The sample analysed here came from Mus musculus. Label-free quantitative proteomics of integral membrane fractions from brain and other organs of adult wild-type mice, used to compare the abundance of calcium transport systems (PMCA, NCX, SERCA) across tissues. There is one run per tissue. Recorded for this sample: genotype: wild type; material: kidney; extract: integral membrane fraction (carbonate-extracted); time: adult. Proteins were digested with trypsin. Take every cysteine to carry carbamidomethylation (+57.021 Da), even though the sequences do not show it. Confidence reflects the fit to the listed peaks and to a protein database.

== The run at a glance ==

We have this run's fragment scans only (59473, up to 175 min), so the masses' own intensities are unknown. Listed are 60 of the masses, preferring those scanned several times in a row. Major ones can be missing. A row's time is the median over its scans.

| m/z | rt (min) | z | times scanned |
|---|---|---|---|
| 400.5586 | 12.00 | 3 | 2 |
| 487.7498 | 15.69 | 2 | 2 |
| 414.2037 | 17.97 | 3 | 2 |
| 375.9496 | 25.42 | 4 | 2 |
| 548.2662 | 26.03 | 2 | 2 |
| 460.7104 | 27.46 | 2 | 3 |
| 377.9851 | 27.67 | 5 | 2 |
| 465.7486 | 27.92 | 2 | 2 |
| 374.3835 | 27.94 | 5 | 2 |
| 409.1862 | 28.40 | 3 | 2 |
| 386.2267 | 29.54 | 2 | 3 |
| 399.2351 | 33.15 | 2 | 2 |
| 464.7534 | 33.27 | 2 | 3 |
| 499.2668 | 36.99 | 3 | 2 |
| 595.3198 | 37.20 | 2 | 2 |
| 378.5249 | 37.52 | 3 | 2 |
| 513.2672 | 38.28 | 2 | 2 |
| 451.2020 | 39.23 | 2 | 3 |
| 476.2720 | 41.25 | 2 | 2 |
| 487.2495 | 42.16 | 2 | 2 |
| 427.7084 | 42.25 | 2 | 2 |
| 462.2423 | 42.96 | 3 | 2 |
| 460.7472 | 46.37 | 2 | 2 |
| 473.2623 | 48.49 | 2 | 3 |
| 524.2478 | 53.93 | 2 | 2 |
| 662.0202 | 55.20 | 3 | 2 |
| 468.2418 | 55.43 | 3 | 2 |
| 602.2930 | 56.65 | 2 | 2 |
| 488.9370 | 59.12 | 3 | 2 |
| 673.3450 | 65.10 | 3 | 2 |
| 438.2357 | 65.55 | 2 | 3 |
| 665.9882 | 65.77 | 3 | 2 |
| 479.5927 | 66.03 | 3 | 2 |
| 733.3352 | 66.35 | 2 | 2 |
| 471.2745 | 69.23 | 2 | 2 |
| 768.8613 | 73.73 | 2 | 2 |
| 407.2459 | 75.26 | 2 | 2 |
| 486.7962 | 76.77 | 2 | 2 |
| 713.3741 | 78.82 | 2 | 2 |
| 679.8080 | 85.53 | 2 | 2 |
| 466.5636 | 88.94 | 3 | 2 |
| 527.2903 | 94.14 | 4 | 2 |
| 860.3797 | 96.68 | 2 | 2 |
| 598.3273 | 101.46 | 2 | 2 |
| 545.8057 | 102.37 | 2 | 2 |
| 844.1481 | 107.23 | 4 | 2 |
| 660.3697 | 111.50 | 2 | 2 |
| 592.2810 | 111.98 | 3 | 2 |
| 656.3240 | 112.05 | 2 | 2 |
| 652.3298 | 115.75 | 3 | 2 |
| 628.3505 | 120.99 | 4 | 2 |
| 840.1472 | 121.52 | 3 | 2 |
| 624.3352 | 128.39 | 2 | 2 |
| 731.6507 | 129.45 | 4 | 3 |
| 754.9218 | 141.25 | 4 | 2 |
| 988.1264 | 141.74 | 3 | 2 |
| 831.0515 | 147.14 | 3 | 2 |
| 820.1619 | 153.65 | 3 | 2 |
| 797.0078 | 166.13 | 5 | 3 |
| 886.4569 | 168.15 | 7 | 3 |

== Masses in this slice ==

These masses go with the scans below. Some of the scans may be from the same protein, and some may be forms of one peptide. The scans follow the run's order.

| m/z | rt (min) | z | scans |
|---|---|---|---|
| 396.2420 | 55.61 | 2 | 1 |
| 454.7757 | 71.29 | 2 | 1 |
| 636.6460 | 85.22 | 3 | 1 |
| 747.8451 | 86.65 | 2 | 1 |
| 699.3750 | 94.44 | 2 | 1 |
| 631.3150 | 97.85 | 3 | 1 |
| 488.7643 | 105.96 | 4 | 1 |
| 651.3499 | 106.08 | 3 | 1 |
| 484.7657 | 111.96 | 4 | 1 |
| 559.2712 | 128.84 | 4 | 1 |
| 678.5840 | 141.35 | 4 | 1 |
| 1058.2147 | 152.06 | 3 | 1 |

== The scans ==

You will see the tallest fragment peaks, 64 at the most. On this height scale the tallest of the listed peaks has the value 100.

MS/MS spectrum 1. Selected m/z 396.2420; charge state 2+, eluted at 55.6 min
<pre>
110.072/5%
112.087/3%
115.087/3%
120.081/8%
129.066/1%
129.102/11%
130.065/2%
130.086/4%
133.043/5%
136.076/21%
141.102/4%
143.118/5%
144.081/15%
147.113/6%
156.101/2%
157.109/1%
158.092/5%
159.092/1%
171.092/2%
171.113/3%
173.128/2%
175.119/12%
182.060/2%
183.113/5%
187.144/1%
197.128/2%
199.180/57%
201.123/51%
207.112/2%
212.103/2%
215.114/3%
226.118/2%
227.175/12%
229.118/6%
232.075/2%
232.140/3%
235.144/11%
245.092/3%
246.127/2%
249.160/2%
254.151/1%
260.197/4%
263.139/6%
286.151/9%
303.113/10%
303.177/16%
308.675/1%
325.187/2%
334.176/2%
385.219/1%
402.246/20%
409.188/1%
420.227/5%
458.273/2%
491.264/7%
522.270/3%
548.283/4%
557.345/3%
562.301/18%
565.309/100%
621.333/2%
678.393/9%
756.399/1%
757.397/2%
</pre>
Top hit: LIYVAGR
Match probability: 99%
Not ruled out: -
Source protein: b(0,+)-type amino acid transporter 1 (Slc7a9, Q9QXA6)
Fragment ions:
y1: 175.119
y2: 232.140
y3: 303.177
y4: 402.246
y5: 565.309
y6: 678.393
b2: 227.175
y1-H2O: 157.109
y1-NH3: 158.092
y2-NH3: 215.114
y3-NH3: 286.151
y4-NH3: 385.219
y5-NH3: 548.283
a2: 199.180
internal AG: 129.066
internal VA-CO: 143.118
internal VA: 171.113
internal YV-CO: 235.144
internal YV: 263.139
internal YVA: 334.176
Imm-R-NH3: 112.087
Imm-Y: 136.076

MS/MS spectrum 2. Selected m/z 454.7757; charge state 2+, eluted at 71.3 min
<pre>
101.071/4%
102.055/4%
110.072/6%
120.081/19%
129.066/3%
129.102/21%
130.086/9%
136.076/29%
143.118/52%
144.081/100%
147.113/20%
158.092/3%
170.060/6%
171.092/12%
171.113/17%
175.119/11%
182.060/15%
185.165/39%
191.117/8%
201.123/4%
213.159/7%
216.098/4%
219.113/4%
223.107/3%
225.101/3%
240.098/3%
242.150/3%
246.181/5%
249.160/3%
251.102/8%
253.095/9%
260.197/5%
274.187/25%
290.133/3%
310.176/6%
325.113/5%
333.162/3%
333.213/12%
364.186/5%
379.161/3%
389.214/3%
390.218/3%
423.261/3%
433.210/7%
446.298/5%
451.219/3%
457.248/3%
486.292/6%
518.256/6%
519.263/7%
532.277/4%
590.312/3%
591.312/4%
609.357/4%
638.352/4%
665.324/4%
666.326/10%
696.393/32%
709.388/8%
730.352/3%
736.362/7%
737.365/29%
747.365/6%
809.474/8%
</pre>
Top hit: VLSYISVK
Match probability: 99%
Not ruled out: -
Source protein: b(0,+)-type amino acid transporter 1 (Slc7a9, Q9QXA6)
Fragment ions:
y1: 147.113
y2: 246.181
y3: 333.213
y4: 446.298
y5: 609.357
y6: 696.393
y7: 809.474
b2: 213.159
y1-H2O: 129.102
y1-NH3: 130.086
a2: 185.165
internal LSY: 364.186
internal SYIS: 451.219
Imm-Y: 136.076
Likely co-fragmented peptide: GIAFEDVR, 2+, precursor 453.74. Ions: b2 171.113, y1 175.119, b3 242.150, y2 274.187, y3 389.214, y4 518.256, y5 665.324, y6 736.362

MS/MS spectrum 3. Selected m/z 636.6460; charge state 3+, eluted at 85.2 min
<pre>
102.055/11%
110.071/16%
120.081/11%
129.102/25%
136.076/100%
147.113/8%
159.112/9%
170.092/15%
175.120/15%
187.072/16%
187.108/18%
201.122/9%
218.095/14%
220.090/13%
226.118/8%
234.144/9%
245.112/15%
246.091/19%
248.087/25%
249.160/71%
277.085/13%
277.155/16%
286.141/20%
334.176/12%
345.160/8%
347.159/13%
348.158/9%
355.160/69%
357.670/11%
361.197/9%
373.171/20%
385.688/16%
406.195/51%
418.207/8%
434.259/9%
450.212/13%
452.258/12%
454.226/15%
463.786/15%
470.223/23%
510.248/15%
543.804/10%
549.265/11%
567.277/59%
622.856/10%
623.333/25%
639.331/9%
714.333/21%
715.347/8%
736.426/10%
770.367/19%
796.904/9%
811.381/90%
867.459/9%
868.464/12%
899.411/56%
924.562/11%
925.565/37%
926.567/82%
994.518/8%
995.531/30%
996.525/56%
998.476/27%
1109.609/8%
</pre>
Top hit: HLQMLM(ox)EVVPPEKDPE
Match probability: 98%
Not ruled out: -
Source protein: b(0,+)-type amino acid transporter 1 (Slc7a9, Q9QXA6)
Fragment ions:
y2: 245.112
y6: 714.333
y6++: 357.670
y7: 811.381
y7++: 406.195
b4: 510.248
b5: 623.333
b6: 770.367
b6++: 385.688
b7: 899.411
b7++: 450.212
b8: 998.476
y4-H2O: 470.223
b3-H2O: 361.197
internal EKD-H2O: 355.160
internal EKD: 373.171
internal PPEKD: 567.277
Imm-E: 102.055
Imm-H: 110.071

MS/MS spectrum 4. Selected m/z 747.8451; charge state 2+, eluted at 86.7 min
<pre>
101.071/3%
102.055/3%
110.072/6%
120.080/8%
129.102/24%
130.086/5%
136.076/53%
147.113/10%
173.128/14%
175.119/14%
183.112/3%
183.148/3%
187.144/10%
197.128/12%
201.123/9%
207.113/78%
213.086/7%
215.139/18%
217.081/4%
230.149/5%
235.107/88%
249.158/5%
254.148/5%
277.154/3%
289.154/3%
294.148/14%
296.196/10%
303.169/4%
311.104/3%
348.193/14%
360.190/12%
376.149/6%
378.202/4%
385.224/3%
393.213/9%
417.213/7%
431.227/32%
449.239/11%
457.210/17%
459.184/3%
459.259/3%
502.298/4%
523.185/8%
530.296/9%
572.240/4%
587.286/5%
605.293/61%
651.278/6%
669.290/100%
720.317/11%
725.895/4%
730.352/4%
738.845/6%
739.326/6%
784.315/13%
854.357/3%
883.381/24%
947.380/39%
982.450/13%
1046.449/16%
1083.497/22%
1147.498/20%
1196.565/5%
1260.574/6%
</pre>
Top hit: AYLTVYDPDYM(ox)K
Match probability: 99%
Not ruled out: -
Source protein: Cytochrome P450 4A10 (Cyp4a10, O88833)
Fragment ions:
y1: 147.113
y2: 294.148
y3: 457.210
y4: 572.240
y5: 669.290
y6: 784.315
y7: 947.380
y8: 1046.449
y9: 1147.498
y10: 1260.574
b2: 235.107
b3: 348.193
b4: 449.239
y1-H2O: 129.102
y1-NH3: 130.086
y2-CH4SO: 230.149
y3-CH4SO: 393.213
y5-CH4SO: 605.293
y5-H2O: 651.278
y6-CH4SO: 720.317
y7-CH4SO: 883.381
y8-CH4SO: 982.450
y9-CH4SO: 1083.497
b4-H2O: 431.227
b5-H2O: 530.296
a2: 207.113
prec-H2O++: 738.845
prec-NH3++: 739.326
internal TV-CO: 173.128
internal TV-H2O: 183.112
internal LT-CO: 187.144
internal LT-H2O: 197.128
internal TV: 201.123
internal DP: 213.086
internal LT: 215.139
internal YL-CO: 249.158
internal YL: 277.154
internal YM(ox): 311.104
internal YLT-H2O: 360.190
internal YDP: 376.149
internal YLT: 378.202
internal PDYM(ox): 523.185
Imm-Y: 136.076

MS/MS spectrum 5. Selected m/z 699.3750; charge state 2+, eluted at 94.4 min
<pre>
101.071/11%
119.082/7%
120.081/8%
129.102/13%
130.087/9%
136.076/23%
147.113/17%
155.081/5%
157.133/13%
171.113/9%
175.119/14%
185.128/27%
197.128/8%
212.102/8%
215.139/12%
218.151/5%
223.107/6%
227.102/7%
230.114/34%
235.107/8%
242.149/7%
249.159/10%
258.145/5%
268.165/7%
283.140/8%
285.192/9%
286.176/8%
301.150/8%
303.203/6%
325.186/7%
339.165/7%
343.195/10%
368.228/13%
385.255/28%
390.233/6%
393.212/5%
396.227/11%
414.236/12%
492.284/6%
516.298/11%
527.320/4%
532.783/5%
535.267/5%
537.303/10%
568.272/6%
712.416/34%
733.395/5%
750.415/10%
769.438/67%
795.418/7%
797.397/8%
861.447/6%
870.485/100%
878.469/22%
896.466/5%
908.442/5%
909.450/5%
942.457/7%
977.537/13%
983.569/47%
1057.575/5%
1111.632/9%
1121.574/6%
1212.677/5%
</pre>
Top hit: LGSYVQNVFTAAK
Match probability: 99%
Not ruled out: -
Source protein: b(0,+)-type amino acid transporter 1 (Slc7a9, Q9QXA6)
Fragment ions:
y1: 147.113
y2: 218.151
y4: 390.233
y5: 537.303
y7: 750.415
y8: 878.469
y9: 977.537
b2: 171.113
b3: 258.145
b8: 861.447
y1-H2O: 129.102
y1-NH3: 130.087
y7-NH3: 733.395
Imm-Q: 101.071
Imm-F: 120.081
Imm-Y: 136.076
Likely co-fragmented peptide: LATQLTGPVMPIR, 2+, precursor 698.90. Ions: y1 175.119, b2 185.128, b3 286.176, y3 385.255, b4 414.236, y4 516.298, b5 527.320, y6 712.416, y7 769.438, y8 870.485, y9 983.569, y10 1111.632, y11 1212.677

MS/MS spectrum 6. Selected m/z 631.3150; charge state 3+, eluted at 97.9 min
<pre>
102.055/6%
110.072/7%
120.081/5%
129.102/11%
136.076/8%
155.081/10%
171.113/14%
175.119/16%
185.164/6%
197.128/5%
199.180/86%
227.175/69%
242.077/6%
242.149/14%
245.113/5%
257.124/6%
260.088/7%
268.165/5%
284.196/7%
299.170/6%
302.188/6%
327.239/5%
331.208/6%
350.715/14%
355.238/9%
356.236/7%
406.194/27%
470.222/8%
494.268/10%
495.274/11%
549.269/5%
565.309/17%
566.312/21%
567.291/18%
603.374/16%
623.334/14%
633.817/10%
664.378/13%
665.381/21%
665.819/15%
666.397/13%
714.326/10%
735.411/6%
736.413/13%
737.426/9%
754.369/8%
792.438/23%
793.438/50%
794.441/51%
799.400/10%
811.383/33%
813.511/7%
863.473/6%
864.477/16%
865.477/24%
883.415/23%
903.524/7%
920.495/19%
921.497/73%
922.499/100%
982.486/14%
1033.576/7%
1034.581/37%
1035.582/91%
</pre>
Relative to scan 3, this peptide measures about 15.99 Da lighter. The peaks in common include that scan's b5, y2, y6, y7 and y7++. Moved by the same mass: scan 3's b6 to 754.369, b7 to 883.415, b8 to 982.486.
Top hit: HLQMLMEVVPPEKDPE
Match probability: 90%
Not ruled out: -
Source protein: b(0,+)-type amino acid transporter 1 (Slc7a9, Q9QXA6)
Fragment ions:
y2: 245.113
y6: 714.326
y7: 811.383
y7++: 406.194
b5: 623.334
b6: 754.369
b7: 883.415
b8: 982.486
y4-H2O: 470.222
Imm-E: 102.055
Imm-H: 110.072
Likely co-fragmented peptide: LLLGAGAVAYGVR, 2+, precursor 630.38. Ions: y1 175.119, b2 227.175, y3 331.208, y4 494.268, y5 565.309, y6 664.378, y7 735.411, y8 792.438, y9 863.473, y10 920.495, y11 1033.576

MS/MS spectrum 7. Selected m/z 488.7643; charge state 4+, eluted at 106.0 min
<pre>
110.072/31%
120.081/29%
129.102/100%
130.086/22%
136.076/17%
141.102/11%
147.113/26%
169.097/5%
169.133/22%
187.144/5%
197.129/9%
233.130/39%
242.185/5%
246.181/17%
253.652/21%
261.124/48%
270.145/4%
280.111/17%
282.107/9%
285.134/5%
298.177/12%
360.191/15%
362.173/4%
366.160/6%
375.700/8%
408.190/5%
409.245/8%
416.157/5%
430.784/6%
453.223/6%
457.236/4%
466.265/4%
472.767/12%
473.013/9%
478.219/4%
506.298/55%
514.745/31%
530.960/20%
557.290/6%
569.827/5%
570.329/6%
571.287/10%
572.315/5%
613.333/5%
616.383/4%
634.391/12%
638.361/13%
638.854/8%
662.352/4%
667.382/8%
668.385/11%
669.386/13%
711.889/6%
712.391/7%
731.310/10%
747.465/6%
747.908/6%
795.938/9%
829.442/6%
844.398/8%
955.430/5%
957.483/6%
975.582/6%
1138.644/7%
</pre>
Top hit: M(ox)LTPAFHYDILKPYVK
Match probability: 99%
Not ruled out: -
Source protein: Cytochrome P450 4A10 (Cyp4a10, O88833) (or a close relative)
Fragment ions:
y1: 147.113
y2: 246.181
y3: 409.245
y4: 506.298
y4++: 253.652
y5: 634.391
y6: 747.465
y7++: 430.784
y8: 975.582
y9: 1138.644
y9++: 569.827
y10++: 638.361
y11++: 711.889
y13++: 795.938
y13+++: 530.960
b2: 261.124
b3: 362.173
y1-H2O: 129.102
y1-NH3: 130.086
b2-CH4SO: 197.129
b3-CH4SO: 298.177
b5-CH4SO: 466.265
b6-CH4SO: 613.333
a2: 233.130
prec-CH4SO++++: 472.767
internal PA-CO: 141.102
internal PA: 169.097
internal LK: 242.185
internal TPA: 270.145
internal FH: 285.134
internal PYV: 360.191
internal HYD: 416.157
internal PAFH: 453.223
internal PAFHYD: 731.310
Imm-H: 110.072
Imm-F: 120.081
Imm-Y: 136.076
y9++ iso1: 570.329
y11++ iso1: 712.391

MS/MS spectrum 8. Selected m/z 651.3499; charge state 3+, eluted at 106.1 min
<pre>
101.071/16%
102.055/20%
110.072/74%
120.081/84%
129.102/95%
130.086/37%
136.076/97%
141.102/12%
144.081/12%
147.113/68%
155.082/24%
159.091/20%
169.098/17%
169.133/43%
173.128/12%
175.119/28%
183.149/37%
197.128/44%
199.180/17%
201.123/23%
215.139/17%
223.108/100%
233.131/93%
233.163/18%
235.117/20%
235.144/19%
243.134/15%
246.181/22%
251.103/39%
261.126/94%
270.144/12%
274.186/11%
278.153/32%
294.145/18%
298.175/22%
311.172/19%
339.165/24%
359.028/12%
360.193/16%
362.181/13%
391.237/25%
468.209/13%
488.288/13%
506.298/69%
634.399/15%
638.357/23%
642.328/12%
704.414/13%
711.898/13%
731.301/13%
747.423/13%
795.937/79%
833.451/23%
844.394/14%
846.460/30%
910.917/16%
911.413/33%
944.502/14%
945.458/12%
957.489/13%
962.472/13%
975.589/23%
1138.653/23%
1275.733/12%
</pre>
Same neutral mass as scan 7, in a different charge state and at about the same time. Recurring here: that scan's y2, y4, y5, y8, y9, y10++, y11++ and y13++.
Top hit: M(ox)LTPAFHYDILKPYVK
Match probability: 99%
Not ruled out: -
Source protein: Cytochrome P450 4A10 (Cyp4a10, O88833) (or a close relative)
Fragment ions:
y1: 147.113
y2: 246.181
y4: 506.298
y5: 634.399
y8: 975.589
y8++: 488.288
y9: 1138.653
y10: 1275.733
y10++: 638.357
y11++: 711.898
y12++: 747.423
y13++: 795.937
y14++: 846.460
b2: 261.126
b3: 362.181
y1-H2O: 129.102
y1-NH3: 130.086
y3-H2O: 391.237
b2-CH4SO: 197.128
b3-CH4SO: 298.175
a2: 233.131
internal PA-CO: 141.102
internal PA: 169.098
internal LT: 215.139
internal TPA: 270.144
internal PYV: 360.193
Imm-H: 110.072
Imm-F: 120.081
Imm-Y: 136.076

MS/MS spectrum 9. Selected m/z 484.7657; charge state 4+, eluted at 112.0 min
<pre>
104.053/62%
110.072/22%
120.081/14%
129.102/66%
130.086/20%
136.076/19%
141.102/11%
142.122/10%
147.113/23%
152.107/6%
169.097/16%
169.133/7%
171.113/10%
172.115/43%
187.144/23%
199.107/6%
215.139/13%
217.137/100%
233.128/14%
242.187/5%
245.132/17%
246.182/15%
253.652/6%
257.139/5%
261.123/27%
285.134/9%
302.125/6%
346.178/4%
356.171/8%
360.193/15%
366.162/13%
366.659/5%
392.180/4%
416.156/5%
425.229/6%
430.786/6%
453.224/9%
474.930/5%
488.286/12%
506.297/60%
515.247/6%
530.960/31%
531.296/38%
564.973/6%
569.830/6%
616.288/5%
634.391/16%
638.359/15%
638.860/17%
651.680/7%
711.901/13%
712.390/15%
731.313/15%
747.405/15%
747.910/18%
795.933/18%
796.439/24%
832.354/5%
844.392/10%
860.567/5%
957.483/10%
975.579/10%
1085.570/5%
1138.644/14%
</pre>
Compared with scan 8, this peptide measures about 15.99 Da lighter. Shared peaks include that scan's y4, y5, y8, y9, y10++, y11++, y12++ and y13++. Shifted by that mass: that scan's b2 to 245.132, b3 to 346.178.
Top hit: MLTPAFHYDILKPYVK
Match probability: 99%
Not ruled out: -
Source protein: Cytochrome P450 4A10 (Cyp4a10, O88833) (or a close relative)
Fragment ions:
y1: 147.113
y2: 246.182
y4: 506.297
y4++: 253.652
y5: 634.391
y7: 860.567
y7++: 430.786
y8: 975.579
y9: 1138.644
y9++: 569.830
y10++: 638.359
y11++: 711.901
y11+++: 474.930
y12++: 747.405
y13++: 795.933
y13+++: 530.960
b2: 245.132
b3: 346.178
y1-H2O: 129.102
y1-NH3: 130.086
y4-H2O: 488.286
b4-H2O: 425.229
a2: 217.137
internal PA-CO: 141.102
internal PA: 169.097
internal TP-CO: 171.113
internal LT-CO: 187.144
internal TP: 199.107
internal LT: 215.139
internal PY-CO: 233.128
internal LK: 242.187
internal FH-CO: 257.139
internal PY: 261.123
internal FH: 285.134
internal AFH: 356.171
internal PYV: 360.193
internal YDI: 392.180
internal HYD: 416.156
internal PAFH: 453.224
internal PAFHY: 616.288
internal PAFHYD: 731.313
Imm-M: 104.053
Imm-H: 110.072
Imm-F: 120.081
Imm-Y: 136.076
y13+++ iso1: 531.296
y10++ iso1: 638.860
y12++ iso1: 747.910
y13++ iso1: 796.439

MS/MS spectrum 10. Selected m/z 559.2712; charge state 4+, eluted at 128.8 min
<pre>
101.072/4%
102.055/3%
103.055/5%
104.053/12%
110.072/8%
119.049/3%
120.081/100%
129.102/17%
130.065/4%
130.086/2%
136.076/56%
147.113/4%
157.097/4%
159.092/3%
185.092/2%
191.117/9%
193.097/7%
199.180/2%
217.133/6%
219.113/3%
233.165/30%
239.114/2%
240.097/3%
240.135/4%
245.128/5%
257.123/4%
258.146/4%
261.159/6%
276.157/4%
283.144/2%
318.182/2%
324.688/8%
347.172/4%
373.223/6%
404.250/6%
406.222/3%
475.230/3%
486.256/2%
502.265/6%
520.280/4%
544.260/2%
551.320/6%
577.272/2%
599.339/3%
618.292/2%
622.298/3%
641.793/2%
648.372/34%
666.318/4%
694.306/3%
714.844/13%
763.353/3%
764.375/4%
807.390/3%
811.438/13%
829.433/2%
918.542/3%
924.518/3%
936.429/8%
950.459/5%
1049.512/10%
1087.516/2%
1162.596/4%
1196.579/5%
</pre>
Top hit: AFQQFPSPPFHWFFGHEK
Match probability: 99%
Not ruled out: -
Source protein: Cytochrome P450 4A10 (Cyp4a10, O88833)
Fragment ions:
y1: 147.113
y2: 276.157
y6: 764.375
y7: 950.459
y8: 1087.516
y8++: 544.260
y10++: 666.318
y11++: 714.844
b2: 219.113
b3: 347.172
b4: 475.230
b5: 622.298
y1-H2O: 129.102
y1-NH3: 130.086
y2-H2O: 258.146
a2: 191.117
Imm-Q: 101.072
Imm-E: 102.055
Imm-H: 110.072
Imm-F: 120.081
Imm-W: 159.092
Likely co-fragmented peptide: FLGYTEKDLELLYPFKEK, 4+, precursor 559.05. Ions: b2 261.159, b3 318.182, y3 404.250, y4 551.320, y5 648.372, y6 811.438, y7 924.518, b10 1196.579

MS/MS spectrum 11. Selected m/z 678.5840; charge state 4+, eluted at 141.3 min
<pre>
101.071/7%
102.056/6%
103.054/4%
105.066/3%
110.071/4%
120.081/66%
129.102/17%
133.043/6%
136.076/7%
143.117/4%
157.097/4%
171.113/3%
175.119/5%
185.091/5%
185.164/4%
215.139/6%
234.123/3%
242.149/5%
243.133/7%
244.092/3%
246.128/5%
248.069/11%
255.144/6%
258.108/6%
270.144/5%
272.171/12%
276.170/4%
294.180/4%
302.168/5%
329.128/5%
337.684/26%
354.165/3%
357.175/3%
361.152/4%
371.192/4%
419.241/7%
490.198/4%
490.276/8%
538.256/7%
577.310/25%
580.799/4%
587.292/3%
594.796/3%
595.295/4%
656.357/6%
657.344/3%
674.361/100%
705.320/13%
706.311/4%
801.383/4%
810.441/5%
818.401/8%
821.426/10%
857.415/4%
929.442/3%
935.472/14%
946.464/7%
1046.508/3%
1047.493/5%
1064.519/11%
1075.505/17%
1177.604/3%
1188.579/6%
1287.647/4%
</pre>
Top hit: FKGDQELQEIVSCIENFPSAFPR
Match probability: 99%
Not ruled out: -
Source protein: Cytochrome P450 4A10 (Cyp4a10, O88833)
Fragment ions:
y1: 175.119
y2: 272.171
y3: 419.241
y4: 490.276
y5: 577.310
y6: 674.361
y6++: 337.684
y7: 821.426
y8: 935.472
y9: 1064.519
y10: 1177.604
b2: 276.170
b6: 705.320
b7: 818.401
b8: 946.464
b9: 1075.505
b9++: 538.256
b10: 1188.579
b10++: 594.796
b11: 1287.647
y2-NH3: 255.144
y6-H2O: 656.357
y6-NH3: 657.344
y9-H2O: 1046.508
y9-NH3: 1047.493
b7-NH3: 801.383
b8-NH3: 929.442
internal PS-CO: 157.097
internal PS: 185.091
internal EL-CO: 215.139
internal LQ: 242.149
internal EL: 243.133
internal DQ: 244.092
internal SC: 248.069
internal QE: 258.108
internal IEN: 357.175
internal SCI: 361.152
internal QEL: 371.192
internal SCIE: 490.198
Imm-Q: 101.071
Imm-E: 102.056
Imm-F: 120.081
Imm-C(cam): 133.043
b10++ iso1: 595.295

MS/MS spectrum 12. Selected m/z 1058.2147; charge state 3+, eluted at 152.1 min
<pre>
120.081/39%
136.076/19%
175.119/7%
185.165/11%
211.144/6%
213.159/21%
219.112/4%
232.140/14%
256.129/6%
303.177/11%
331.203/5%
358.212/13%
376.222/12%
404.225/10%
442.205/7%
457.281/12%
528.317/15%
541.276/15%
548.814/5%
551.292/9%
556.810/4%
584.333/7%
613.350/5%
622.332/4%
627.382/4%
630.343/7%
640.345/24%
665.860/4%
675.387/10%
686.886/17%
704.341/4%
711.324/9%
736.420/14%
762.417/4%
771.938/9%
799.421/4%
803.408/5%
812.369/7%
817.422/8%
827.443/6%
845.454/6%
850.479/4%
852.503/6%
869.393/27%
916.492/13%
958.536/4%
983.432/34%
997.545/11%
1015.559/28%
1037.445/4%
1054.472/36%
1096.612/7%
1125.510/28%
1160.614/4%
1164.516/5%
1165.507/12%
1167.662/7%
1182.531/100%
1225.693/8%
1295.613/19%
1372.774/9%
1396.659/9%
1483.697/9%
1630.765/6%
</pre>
Top hit: VLYPASWVVPLFVAFSTIGAANGTCFTAGR
Match probability: 99%
Not ruled out: -
Source protein: b(0,+)-type amino acid transporter 1 (Slc7a9, Q9QXA6)
Fragment ions:
y1: 175.119
y2: 232.140
y3: 303.177
y4: 404.225
y5: 551.292
y6: 711.324
y7: 812.369
y8: 869.393
y9: 983.432
y10: 1054.472
y11: 1125.510
y12: 1182.531
y13: 1295.613
y14: 1396.659
y15: 1483.697
y16: 1630.765
b2: 213.159
b3: 376.222
b7: 817.422
b8: 916.492
b9: 1015.559
b11: 1225.693
b12: 1372.774
y10-NH3: 1037.445
y12-H2O: 1164.516
y12-NH3: 1165.507
b3-H2O: 358.212
b9-H2O: 997.545
a2: 185.165
internal PL: 211.144
internal AF: 219.112
internal PAS: 256.129
internal PASW: 442.205
internal VPLF: 457.281
internal PLFVA: 528.317
internal PASWV: 541.276
internal PASWVV: 640.345
internal PLFVAF: 675.387
Imm-F: 120.081
Imm-Y: 136.076

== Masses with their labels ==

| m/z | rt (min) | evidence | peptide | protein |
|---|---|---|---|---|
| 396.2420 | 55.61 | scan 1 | LIYVAGR | Slc7a9 |
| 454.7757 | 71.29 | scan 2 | VLSYISVK | Slc7a9 |
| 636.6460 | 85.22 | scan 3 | HLQMLM(ox)EVVPPEKDPE | Slc7a9 |
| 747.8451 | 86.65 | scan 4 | AYLTVYDPDYM(ox)K | Cyp4a10 |
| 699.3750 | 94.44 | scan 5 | LGSYVQNVFTAAK | Slc7a9 |
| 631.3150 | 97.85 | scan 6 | HLQMLMEVVPPEKDPE | Slc7a9 |
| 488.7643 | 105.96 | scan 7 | M(ox)LTPAFHYDILKPYVK | Cyp4a10 (or a close relative) |
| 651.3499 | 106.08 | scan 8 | M(ox)LTPAFHYDILKPYVK | Cyp4a10 (or a close relative) |
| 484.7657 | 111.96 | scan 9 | MLTPAFHYDILKPYVK | Cyp4a10 (or a close relative) |
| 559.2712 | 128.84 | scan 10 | AFQQFPSPPFHWFFGHEK | Cyp4a10 |
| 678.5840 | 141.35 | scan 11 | FKGDQELQEIVSCIENFPSAFPR | Cyp4a10 |
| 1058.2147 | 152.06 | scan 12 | VLYPASWVVPLFVAFSTIGAANGTCFTAGR | Slc7a9 |

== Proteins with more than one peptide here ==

- Scans 1, 2, 3, 5, 6 and 12: 5 peptides of b(0,+)-type amino acid transporter 1 (Slc7a9, Q9QXA6). These scans cover residues 172-184, 297-333, 340-347 and 472-487 of its 487 residues.
- Scans 4, 7, 8, 9, 10 and 11: 4 peptides of Cytochrome P450 4A10 (Cyp4a10, O88833). These scans cover residues 47-87, 94-105 and 144-159 of its 509 residues. 1 of the peptides could also come from a close relative.